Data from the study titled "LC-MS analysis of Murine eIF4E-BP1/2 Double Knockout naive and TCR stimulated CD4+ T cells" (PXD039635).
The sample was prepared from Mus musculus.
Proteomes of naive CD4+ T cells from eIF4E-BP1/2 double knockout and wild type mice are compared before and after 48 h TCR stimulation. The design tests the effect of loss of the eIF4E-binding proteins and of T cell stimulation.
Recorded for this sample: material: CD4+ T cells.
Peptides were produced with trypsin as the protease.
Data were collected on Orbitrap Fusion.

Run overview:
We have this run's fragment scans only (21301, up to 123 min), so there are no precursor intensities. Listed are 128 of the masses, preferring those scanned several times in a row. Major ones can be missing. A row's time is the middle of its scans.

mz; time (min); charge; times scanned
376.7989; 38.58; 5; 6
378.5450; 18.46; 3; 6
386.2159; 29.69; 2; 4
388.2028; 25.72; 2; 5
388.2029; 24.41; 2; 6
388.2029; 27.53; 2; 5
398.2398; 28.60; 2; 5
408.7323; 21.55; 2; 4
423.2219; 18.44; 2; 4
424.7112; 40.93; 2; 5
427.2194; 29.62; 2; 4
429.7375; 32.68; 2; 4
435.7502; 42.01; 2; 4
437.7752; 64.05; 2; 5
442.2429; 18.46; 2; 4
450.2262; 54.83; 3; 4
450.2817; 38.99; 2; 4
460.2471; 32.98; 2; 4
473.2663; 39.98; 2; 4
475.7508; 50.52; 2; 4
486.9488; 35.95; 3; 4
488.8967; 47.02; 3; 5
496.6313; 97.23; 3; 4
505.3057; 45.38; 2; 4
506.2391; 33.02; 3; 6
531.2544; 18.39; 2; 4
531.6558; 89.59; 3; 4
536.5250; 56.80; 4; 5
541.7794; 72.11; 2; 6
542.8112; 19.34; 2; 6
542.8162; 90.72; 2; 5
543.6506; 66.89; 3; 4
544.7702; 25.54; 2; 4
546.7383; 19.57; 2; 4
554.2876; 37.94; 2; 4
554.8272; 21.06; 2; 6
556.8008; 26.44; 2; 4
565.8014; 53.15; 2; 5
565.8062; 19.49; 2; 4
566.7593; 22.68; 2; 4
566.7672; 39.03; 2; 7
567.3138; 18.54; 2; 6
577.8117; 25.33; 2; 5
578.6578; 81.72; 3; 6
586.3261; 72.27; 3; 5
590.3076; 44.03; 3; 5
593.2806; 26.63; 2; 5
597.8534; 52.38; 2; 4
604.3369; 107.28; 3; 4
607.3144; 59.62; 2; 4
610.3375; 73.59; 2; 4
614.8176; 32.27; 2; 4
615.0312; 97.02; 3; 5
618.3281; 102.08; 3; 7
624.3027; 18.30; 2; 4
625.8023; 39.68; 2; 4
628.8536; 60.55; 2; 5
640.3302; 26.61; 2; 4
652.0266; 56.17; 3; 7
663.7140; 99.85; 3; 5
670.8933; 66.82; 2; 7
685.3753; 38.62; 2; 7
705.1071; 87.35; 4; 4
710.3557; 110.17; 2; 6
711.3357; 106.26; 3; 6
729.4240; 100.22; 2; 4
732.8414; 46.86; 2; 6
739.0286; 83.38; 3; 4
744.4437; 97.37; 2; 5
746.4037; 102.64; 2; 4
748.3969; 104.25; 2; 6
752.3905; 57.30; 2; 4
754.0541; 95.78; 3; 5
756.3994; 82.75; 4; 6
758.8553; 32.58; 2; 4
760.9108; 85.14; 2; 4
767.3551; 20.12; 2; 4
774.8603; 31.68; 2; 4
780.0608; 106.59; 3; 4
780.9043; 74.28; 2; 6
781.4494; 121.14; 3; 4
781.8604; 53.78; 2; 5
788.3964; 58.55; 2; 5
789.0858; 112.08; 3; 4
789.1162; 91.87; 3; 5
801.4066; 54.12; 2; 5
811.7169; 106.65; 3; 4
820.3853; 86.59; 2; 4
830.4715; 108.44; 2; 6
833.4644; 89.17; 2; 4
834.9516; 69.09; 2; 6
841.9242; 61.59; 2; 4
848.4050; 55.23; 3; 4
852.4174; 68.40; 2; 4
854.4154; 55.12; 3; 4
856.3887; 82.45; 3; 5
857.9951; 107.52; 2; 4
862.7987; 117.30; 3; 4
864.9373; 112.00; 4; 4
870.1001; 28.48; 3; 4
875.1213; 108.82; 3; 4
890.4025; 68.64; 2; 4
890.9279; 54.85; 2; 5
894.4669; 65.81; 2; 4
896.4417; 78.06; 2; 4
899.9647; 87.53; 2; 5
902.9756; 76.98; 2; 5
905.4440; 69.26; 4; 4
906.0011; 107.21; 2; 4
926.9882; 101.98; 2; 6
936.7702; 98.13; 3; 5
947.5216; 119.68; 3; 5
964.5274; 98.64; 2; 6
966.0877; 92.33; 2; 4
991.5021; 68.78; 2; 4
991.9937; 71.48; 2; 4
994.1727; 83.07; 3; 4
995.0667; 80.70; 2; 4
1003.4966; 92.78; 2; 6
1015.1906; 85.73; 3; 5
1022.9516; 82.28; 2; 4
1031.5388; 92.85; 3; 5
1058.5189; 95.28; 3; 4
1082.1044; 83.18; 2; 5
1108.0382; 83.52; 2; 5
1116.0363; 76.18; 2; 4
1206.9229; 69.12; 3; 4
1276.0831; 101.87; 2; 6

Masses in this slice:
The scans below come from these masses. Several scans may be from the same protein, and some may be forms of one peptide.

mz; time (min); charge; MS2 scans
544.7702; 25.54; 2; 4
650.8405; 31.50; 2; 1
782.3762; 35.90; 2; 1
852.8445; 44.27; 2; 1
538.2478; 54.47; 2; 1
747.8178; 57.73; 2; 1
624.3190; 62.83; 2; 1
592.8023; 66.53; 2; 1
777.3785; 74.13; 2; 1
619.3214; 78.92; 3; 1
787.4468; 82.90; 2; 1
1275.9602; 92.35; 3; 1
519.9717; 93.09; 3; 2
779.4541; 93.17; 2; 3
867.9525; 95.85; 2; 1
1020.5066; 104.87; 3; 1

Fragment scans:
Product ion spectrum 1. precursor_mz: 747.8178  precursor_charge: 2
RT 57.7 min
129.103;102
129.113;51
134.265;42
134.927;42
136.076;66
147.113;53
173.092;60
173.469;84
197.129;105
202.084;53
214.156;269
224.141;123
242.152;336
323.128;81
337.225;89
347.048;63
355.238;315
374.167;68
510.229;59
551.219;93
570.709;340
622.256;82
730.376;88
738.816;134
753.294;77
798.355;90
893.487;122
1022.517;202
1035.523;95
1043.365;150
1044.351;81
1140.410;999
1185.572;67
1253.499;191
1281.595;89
Best match: QLLPC[+58.0055]EMAC[+58.0055]NEK - almost certain
Ion assignments:
147.113  y1
551.219  y4
622.256  y5
753.294  y6
1043.365  y8
1140.410  y9
570.709  y9^2
1253.499  y10
242.152  b2
355.238  b3
129.103  y1-H2O
224.141  b2-H2O
337.225  b3-H2O
214.156  a2
738.816  precursor-H2O^2

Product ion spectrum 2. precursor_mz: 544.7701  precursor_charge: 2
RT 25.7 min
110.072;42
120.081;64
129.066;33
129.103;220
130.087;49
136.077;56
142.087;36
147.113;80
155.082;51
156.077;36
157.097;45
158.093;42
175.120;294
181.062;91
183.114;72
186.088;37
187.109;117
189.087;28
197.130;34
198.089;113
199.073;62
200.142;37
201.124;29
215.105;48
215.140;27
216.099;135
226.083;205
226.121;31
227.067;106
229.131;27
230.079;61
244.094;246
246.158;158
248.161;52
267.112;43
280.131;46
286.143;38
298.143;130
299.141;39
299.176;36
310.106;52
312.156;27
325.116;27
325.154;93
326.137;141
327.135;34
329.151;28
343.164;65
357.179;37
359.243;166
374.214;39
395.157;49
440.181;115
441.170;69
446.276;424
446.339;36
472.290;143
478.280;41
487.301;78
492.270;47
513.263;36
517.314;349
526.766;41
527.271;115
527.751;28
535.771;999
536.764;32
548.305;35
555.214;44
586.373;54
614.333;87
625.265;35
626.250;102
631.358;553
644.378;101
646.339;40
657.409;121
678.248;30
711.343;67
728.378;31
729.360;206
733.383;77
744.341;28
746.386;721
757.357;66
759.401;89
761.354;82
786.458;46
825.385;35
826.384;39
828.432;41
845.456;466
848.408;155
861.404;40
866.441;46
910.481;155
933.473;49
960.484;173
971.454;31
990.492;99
Best match: QDVDNASLAR - almost certain
Ion assignments:
175.120  y1
246.158  y2
359.243  y3
446.276  y4
517.314  y5
631.358  y6
746.386  y7
845.456  y8
960.484  y9
244.094  b2
343.164  b3
158.093  y1-NH3
229.131  y2-NH3
614.333  y6-NH3
728.378  y7-H2O
729.360  y7-NH3
828.432  y8-NH3
226.083  b2-H2O
227.067  b2-NH3
325.154  b3-H2O
326.137  b3-NH3
440.181  b4-H2O
441.170  b4-NH3
555.214  b5-NH3
625.265  b6-H2O
626.250  b6-NH3
825.385  b8-H2O
216.099  a2
535.771  precursor-H2O^2
183.114  int SL-H2O
186.088  int NA
187.109  int DV-CO
201.124  int SL
215.105  int DV
230.079  int DN
329.151  int VDN

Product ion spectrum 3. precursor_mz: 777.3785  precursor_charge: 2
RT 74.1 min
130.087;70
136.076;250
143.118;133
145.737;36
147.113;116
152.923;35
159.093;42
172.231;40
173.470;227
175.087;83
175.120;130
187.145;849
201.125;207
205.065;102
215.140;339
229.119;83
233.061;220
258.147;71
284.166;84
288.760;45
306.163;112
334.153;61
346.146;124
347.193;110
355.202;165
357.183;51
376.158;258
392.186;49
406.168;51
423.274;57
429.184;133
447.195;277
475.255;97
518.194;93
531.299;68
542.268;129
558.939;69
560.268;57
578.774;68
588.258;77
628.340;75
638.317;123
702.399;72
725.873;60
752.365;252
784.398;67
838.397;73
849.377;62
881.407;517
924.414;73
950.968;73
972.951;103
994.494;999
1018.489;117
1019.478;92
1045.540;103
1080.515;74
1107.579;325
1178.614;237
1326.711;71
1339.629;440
Best match: TIC[+58.0055]AILENYQAEK - almost certain
Ion assignments:
147.113  y1
347.193  y3
475.255  y4
638.317  y5
752.365  y6
881.407  y7
994.494  y8
1107.579  y9
1178.614  y10
1339.629  y11
215.140  b2
376.158  b3
447.195  b4
130.087  y1-NH3
258.147  y2-H2O
429.184  b4-H2O
542.268  b5-H2O
784.398  b7-H2O
187.145  a2
205.065  int C[+58.0055]A-CO
233.061  int C[+58.0055]A
346.146  int IC[+58.0055]A
357.183  int LEN
136.076  immonium Y

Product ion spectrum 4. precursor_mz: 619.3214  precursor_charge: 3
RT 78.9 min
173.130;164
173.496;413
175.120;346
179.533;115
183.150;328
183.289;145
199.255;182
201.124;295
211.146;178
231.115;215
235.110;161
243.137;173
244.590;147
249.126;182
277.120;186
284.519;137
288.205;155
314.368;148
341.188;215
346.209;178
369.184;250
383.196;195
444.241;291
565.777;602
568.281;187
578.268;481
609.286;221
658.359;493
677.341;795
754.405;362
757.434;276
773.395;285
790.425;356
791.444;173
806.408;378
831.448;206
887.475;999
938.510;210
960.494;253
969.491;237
Best match: AFIHWVSQPLVC[+58.0055]EIR - almost certain
Ion assignments:
175.120  y1
288.205  y2
578.268  y4
677.341  y5
790.425  y6
887.475  y7
444.241  y7^2
754.405  b6
969.491  b8
773.395  y6-NH3

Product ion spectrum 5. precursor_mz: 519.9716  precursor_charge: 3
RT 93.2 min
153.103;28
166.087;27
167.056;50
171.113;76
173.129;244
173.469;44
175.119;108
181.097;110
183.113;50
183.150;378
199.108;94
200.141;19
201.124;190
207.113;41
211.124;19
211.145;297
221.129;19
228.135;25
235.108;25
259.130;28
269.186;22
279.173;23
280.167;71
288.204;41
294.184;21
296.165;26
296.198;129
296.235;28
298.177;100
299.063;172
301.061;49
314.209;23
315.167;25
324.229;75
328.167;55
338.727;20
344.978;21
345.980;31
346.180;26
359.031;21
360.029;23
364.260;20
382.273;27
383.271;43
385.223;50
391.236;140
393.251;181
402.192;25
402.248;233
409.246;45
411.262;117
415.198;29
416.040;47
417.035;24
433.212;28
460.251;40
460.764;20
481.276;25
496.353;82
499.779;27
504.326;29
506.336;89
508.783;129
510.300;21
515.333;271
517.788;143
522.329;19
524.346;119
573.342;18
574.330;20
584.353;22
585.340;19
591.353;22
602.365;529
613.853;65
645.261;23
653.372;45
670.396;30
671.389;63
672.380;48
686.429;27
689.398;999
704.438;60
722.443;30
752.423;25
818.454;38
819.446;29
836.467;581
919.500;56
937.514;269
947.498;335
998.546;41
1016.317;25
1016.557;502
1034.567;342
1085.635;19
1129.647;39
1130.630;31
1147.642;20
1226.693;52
Best match: ISLPLPTFSSLNLR - almost certain
Ion assignments:
175.119  y1
288.204  y2
402.248  y3
515.333  y4
602.365  y5
689.398  y6
836.467  y7
937.514  y8
1034.567  y9
517.788  y9^2
1147.642  y10
574.330  y10^2
201.124  b2
314.209  b3
411.262  b4
524.346  b5
722.443  b7
385.223  y3-NH3
584.353  y5-H2O
585.340  y5-NH3
671.389  y6-H2O
818.454  y7-H2O
819.446  y7-NH3
919.500  y8-H2O
460.251  y8-H2O^2
1016.557  y9-H2O
508.783  y9-H2O^2
1129.647  y10-H2O
1130.630  y10-NH3
1226.693  y11-H2O
613.853  y11-H2O^2
670.396  y12-H2O^2
183.113  b2-H2O
296.198  b3-H2O
393.251  b4-H2O
506.336  b5-H2O
704.438  b7-H2O
173.129  a2
496.353  a5
171.113  int PT-CO
181.097  int PT-H2O
183.150  int LP-CO
199.108  int PT
200.141  int LN-CO
207.113  int FS-CO
211.145  int LP
228.135  int LN
235.108  int FS
280.167  int SLP-H2O
298.177  int SLP
315.167  int SLN
324.229  int LPL
328.167  int PTF-H2O
346.180  int PTF
409.246  int PLPT
433.212  int PTFS

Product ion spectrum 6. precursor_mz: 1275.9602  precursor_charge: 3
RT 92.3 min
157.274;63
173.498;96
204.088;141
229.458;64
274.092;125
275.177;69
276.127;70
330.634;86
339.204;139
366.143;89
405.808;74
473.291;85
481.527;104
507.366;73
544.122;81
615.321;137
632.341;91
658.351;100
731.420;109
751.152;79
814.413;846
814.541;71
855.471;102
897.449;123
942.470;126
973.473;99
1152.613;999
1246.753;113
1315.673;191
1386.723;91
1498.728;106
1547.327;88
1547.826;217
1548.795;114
Best match: QVYQIVKPLNPNFC[+58.0055]FLQC[+58.0055]TSAYPLQPEDANLR - highly likely
Ion assignments:
473.291  y4
814.413  y7
942.470  y8
1152.613  y10
1315.673  y11
658.351  y11^2
1386.723  y12
632.341  b5
731.420  b6
615.321  b5-NH3
339.204  int PLQ

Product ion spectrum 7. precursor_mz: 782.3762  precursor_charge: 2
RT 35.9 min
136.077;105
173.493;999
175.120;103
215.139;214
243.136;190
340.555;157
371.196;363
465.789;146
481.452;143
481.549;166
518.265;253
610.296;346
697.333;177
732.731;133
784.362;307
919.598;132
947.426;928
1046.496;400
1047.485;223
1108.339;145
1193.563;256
Best match: IEQFVYSSPHDNK - almost certain
Ion assignments:
610.296  y5
697.333  y6
784.362  y7
947.426  y8
1046.496  y9
1193.563  y10
243.136  b2
371.196  b3
518.265  b4
215.139  a2
136.077  immonium Y

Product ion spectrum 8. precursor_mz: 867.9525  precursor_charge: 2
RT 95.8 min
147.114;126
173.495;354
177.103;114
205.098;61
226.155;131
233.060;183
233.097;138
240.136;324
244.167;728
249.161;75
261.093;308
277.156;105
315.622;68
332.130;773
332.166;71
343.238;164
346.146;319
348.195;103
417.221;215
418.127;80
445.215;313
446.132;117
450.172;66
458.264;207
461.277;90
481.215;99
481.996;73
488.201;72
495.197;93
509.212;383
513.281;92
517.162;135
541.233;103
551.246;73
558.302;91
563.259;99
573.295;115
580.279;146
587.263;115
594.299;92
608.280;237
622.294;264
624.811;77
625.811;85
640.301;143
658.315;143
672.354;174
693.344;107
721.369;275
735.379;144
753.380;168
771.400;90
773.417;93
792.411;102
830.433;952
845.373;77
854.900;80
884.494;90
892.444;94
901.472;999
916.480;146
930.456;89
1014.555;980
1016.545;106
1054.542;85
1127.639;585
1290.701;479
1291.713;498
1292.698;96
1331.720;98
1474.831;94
Best match: VC[+58.0055]ALYILAGTVDDVPK - almost certain
Ion assignments:
147.114  y1
244.167  y2
343.238  y3
458.264  y4
573.295  y5
773.417  y7
830.433  y8
901.472  y9
1014.555  y10
1127.639  y11
1290.701  y12
1474.831  y14
261.093  b2
332.130  b3
445.215  b4
608.280  b5
721.369  b6
226.155  y2-H2O
233.097  a2
417.221  a4
233.060  int C[+58.0055]A
249.161  int LY-CO
277.156  int LY
346.146  int C[+58.0055]AL
348.195  int ALY
461.277  int ALYI
509.212  int C[+58.0055]ALY
1291.713  y12+i

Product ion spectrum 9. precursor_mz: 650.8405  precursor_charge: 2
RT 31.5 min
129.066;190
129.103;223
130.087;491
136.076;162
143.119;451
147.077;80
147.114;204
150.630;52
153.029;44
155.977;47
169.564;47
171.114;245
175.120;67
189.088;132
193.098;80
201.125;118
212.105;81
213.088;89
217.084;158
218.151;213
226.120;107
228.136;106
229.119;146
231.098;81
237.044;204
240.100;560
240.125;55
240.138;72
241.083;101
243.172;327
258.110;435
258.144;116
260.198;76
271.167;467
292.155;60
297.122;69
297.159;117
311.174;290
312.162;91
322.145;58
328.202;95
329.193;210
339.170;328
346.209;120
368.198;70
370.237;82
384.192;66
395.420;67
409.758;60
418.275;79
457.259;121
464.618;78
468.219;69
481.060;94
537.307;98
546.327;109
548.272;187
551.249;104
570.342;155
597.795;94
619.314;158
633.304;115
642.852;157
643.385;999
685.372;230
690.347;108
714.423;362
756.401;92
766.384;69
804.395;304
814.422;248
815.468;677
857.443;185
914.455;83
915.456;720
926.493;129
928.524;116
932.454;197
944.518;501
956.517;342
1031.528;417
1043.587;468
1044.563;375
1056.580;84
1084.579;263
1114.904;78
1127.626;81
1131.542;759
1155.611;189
Best match: EQVETAPQASLK - almost certain
Ion assignments:
147.114  y1
260.198  y2
418.275  y4
546.327  y5
643.385  y6
714.423  y7
815.468  y8
944.518  y9
1043.587  y10
258.110  b2
129.103  y1-H2O
130.087  y1-NH3
243.172  y2-NH3
926.493  y9-H2O
240.100  b2-H2O
241.083  b2-NH3
339.170  b3-H2O
468.219  b4-H2O
297.159  int APQ
368.198  int APQA
384.192  int PQAS
Another precursor seems to contribute: LDRLEETVQAK (2+, m/z 651.36): y2 218.151, b2 229.119, y3 346.209, b7 857.443, b8 956.517, b10 1155.611

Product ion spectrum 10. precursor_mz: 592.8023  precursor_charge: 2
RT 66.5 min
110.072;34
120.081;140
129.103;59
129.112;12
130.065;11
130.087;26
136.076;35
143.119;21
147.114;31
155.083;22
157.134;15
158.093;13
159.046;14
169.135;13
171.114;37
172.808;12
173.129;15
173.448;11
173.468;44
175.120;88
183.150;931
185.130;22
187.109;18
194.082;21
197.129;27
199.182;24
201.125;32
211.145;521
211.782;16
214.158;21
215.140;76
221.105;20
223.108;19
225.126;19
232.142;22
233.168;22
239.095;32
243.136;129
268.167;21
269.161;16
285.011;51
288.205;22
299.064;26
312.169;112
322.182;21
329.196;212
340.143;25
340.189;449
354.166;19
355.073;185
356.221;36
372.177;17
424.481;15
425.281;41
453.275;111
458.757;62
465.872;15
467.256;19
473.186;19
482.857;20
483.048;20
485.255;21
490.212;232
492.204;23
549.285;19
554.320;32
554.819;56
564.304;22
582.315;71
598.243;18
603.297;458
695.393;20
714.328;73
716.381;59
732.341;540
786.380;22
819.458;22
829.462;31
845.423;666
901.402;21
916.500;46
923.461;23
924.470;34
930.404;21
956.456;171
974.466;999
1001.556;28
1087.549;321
Best match: PLELELC[+58.0055]PGR - almost certain
Ion assignments:
175.120  y1
232.142  y2
329.196  y3
490.212  y4
603.297  y5
732.341  y6
845.423  y7
974.466  y8
1087.549  y9
211.145  b2
340.189  b3
453.275  b4
582.315  b5
158.093  y1-NH3
312.169  y3-NH3
473.186  y4-NH3
714.328  y6-H2O
956.456  y8-H2O
322.182  b3-H2O
564.304  b5-H2O
183.150  a2
425.281  a4
554.320  a5
155.083  int PG
215.140  int LE-CO
225.126  int LE-H2O
243.136  int LE
354.166  int ELE-H2O
356.221  int LEL
372.177  int ELE

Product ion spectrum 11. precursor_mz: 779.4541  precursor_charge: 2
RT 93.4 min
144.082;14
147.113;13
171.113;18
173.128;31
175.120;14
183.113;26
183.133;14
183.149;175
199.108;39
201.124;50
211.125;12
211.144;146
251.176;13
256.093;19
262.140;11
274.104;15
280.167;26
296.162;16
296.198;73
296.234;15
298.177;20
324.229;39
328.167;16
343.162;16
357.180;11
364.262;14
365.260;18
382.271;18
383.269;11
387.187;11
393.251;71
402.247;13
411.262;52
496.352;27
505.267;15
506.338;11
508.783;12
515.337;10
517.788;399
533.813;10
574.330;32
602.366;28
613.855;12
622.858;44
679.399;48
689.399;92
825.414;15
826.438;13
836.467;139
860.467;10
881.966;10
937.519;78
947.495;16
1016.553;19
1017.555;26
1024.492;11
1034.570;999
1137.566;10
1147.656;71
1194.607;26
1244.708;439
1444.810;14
The same neutral mass as scan 5, in a different charge state and at about the same time. The peaks in common include that scan's y5, y6, y7, y8, y9, y9^2, y10 and y10^2.
Best match: ISLPLPTFSSLNLR - almost certain
Ion assignments:
175.120  y1
402.247  y3
515.337  y4
602.366  y5
689.399  y6
836.467  y7
937.519  y8
1034.570  y9
517.788  y9^2
1147.656  y10
574.330  y10^2
1244.708  y11
622.858  y11^2
679.399  y12^2
201.124  b2
411.262  b4
1016.553  y9-H2O
508.783  y9-H2O^2
613.855  y11-H2O^2
183.113  b2-H2O
296.198  b3-H2O
393.251  b4-H2O
506.338  b5-H2O
173.128  a2
383.269  a4
171.113  int PT-CO
183.149  int LP-CO
199.108  int PT
211.144  int LP
280.167  int SLP-H2O
298.177  int SLP
324.229  int LPL

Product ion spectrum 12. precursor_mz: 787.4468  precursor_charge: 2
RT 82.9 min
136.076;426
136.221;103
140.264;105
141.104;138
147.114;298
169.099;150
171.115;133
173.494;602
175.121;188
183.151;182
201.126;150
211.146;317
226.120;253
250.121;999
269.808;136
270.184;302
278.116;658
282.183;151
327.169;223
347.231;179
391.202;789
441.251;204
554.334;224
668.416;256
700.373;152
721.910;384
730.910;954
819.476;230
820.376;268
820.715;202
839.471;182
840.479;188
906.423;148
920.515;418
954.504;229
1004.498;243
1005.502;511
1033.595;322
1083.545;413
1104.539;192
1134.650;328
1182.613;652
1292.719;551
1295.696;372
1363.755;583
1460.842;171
Best match: IPAGTTLTLDMLTVK - almost certain
Ion assignments:
147.114  y1
347.231  y3
819.476  y7
920.515  y8
1033.595  y9
1134.650  y10
1292.719  y12
1363.755  y13
730.910  y14^2
211.146  b2
282.183  b3
721.910  y14-H2O^2
183.151  a2
226.120  int PAG
327.169  int PAGT
Another precursor seems to contribute: NYIVEDGDIIFFK (2+, m/z 786.90): b2 278.116, b3 391.202, y3 441.251, y4 554.334, y7 839.471, y8 954.504, y9 1083.545, y10 1182.613, y11 1295.696

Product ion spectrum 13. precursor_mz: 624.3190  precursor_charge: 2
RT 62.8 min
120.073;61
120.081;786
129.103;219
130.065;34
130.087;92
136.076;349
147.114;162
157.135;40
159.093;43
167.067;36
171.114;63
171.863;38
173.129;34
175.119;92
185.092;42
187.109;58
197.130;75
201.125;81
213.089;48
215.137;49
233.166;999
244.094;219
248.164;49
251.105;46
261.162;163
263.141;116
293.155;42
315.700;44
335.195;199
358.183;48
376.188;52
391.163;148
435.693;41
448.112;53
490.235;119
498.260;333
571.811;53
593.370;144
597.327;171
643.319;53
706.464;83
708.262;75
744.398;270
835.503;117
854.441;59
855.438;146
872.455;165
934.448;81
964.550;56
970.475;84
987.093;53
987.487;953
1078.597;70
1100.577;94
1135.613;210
Best match: FIDQFVYSTK - almost certain
Ion assignments:
147.114  y1
248.164  y2
335.195  y3
498.260  y4
597.327  y5
744.398  y6
872.455  y7
987.487  y8
1100.577  y9
261.162  b2
376.188  b3
129.103  y1-H2O
130.087  y1-NH3
854.441  y7-H2O
855.438  y7-NH3
358.183  b3-H2O
233.166  a2
244.094  int DQ
251.105  int YS
263.141  int VY
391.163  int DQF
490.235  int DQFV
120.081  immonium F
136.076  immonium Y

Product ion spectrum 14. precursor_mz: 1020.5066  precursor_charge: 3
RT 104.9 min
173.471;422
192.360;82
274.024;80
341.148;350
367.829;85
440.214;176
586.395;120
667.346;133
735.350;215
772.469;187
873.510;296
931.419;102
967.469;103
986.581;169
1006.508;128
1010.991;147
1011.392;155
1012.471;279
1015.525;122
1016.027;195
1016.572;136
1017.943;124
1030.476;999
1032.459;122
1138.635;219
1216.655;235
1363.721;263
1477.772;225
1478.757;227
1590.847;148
Best match: KEAVGDDESVPENVLNFDDLTADALAALK - highly likely
Ion assignments:
586.395  y6
772.469  y8
873.510  y9
986.581  y10
1216.655  y12
1363.721  y13
1477.772  y14
1590.847  y15
1015.525  y19^2
931.419  b9
1030.476  b10
735.350  b14^2
1006.508  y19-H2O^2
1012.471  b10-H2O
341.148  int PEN
440.214  int VPEN
667.346  int PENVLN
1016.027  y19^2+i

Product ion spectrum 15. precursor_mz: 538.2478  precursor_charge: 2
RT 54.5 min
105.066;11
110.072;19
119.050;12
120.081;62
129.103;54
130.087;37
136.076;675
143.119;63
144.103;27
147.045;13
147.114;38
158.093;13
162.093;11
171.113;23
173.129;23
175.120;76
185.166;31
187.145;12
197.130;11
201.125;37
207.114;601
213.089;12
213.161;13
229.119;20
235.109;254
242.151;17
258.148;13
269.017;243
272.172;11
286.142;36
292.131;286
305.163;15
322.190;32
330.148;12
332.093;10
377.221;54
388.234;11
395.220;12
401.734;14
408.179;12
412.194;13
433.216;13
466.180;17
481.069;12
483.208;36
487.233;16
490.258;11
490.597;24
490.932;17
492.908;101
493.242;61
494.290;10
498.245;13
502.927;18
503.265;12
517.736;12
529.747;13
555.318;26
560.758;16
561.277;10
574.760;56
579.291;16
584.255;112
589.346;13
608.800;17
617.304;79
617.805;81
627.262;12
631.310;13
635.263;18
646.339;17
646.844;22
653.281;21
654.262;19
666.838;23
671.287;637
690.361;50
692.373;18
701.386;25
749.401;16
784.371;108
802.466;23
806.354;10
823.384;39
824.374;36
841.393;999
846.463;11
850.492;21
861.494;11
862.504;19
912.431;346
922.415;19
Best match: YAGLSTC[+58.0055]FR - almost certain
Ion assignments:
175.120  y1
322.190  y2
483.208  y3
584.255  y4
671.287  y5
784.371  y6
841.393  y7
912.431  y8
235.109  b2
292.131  b3
158.093  y1-NH3
305.163  y2-NH3
466.180  y3-NH3
653.281  y5-H2O
654.262  y5-NH3
823.384  y7-H2O
824.374  y7-NH3
412.194  y7-H2O^2
207.114  a2
143.119  int GL-CO
171.113  int GL
173.129  int LS-CO
201.125  int LS
242.151  int AGL
258.148  int GLS
120.081  immonium F
136.076  immonium Y

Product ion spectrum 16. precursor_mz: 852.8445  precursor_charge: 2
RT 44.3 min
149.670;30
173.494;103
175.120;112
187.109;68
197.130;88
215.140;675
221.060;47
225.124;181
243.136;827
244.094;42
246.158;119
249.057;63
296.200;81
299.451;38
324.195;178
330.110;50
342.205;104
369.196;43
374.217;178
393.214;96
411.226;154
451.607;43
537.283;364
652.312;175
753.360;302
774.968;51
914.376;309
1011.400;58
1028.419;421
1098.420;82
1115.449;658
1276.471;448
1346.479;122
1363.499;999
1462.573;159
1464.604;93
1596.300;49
Best match: ELVSC[+58.0055]SNC[+58.0055]TDYQAR - almost certain
Ion assignments:
175.120  y1
246.158  y2
374.217  y3
537.283  y4
652.312  y5
753.360  y6
914.376  y7
1028.419  y8
1115.449  y9
1276.471  y10
1363.499  y11
1462.573  y12
243.136  b2
342.205  b3
1011.400  y8-NH3
1098.420  y9-NH3
1346.479  y11-NH3
225.124  b2-H2O
324.195  b3-H2O
411.226  b4-H2O
215.140  a2
187.109  int VS
221.060  int SC[+58.0055]-CO
249.057  int SC[+58.0055]

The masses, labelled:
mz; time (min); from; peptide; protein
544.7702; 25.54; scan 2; QDVDNASLAR; Vim
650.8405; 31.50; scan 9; EQVETAPQASLK; Nsd3
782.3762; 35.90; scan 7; IEQFVYSSPHDNK; Sars1
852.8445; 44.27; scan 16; ELVSC[+58.0055]SNC[+58.0055]TDYQAR; Sars1
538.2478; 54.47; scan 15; YAGLSTC[+58.0055]FR; Sars1
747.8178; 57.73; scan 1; QLLPC[+58.0055]EMAC[+58.0055]NEK; Nans
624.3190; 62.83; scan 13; FIDQFVYSTK; Nsd3
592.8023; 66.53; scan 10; PLELELC[+58.0055]PGR; Nans
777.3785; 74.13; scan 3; TIC[+58.0055]AILENYQAEK; Sars1
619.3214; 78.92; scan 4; AFIHWVSQPLVC[+58.0055]EIR; Qars1
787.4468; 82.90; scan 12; IPAGTTLTLDMLTVK; Nans
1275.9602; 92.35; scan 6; QVYQIVKPLNPNFC[+58.0055]FLQC[+58.0055]TSAYPLQPEDANLR; Nans
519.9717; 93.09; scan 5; ISLPLPTFSSLNLR; Vim
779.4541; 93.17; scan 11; ISLPLPTFSSLNLR; Vim
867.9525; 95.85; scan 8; VC[+58.0055]ALYILAGTVDDVPK; Mlec
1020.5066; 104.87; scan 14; KEAVGDDESVPENVLNFDDLTADALAALK; Sars1

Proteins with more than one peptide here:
- Scans 1, 6, 10 and 12: 4 peptides of N-acetylneuraminate-9-phosphate synthase (Nans, Q99J77). These scans cover residues 2-11, 167-198, 279-290 and 301-315 of its 359 residues.
- Scans 2, 5 and 11: 2 peptides of Vimentin (Vim, P20152). These scans cover residues 208-217 and 411-424 of its 466 residues.
- Scans 3, 7, 14, 15 and 16: 5 peptides of Serine--tRNA ligase, cytoplasmic (Sars1, P26638). These scans cover residues 71-99, 294-302, 324-336, 391-404 and 436-448 of its 512 residues.
- Scans 9 and 13: 2 peptides of Histone-lysine N-methyltransferase NSD3 (Nsd3, Q6P2L6). These scans cover residues 518-527 and 602-613 of its 1439 residues.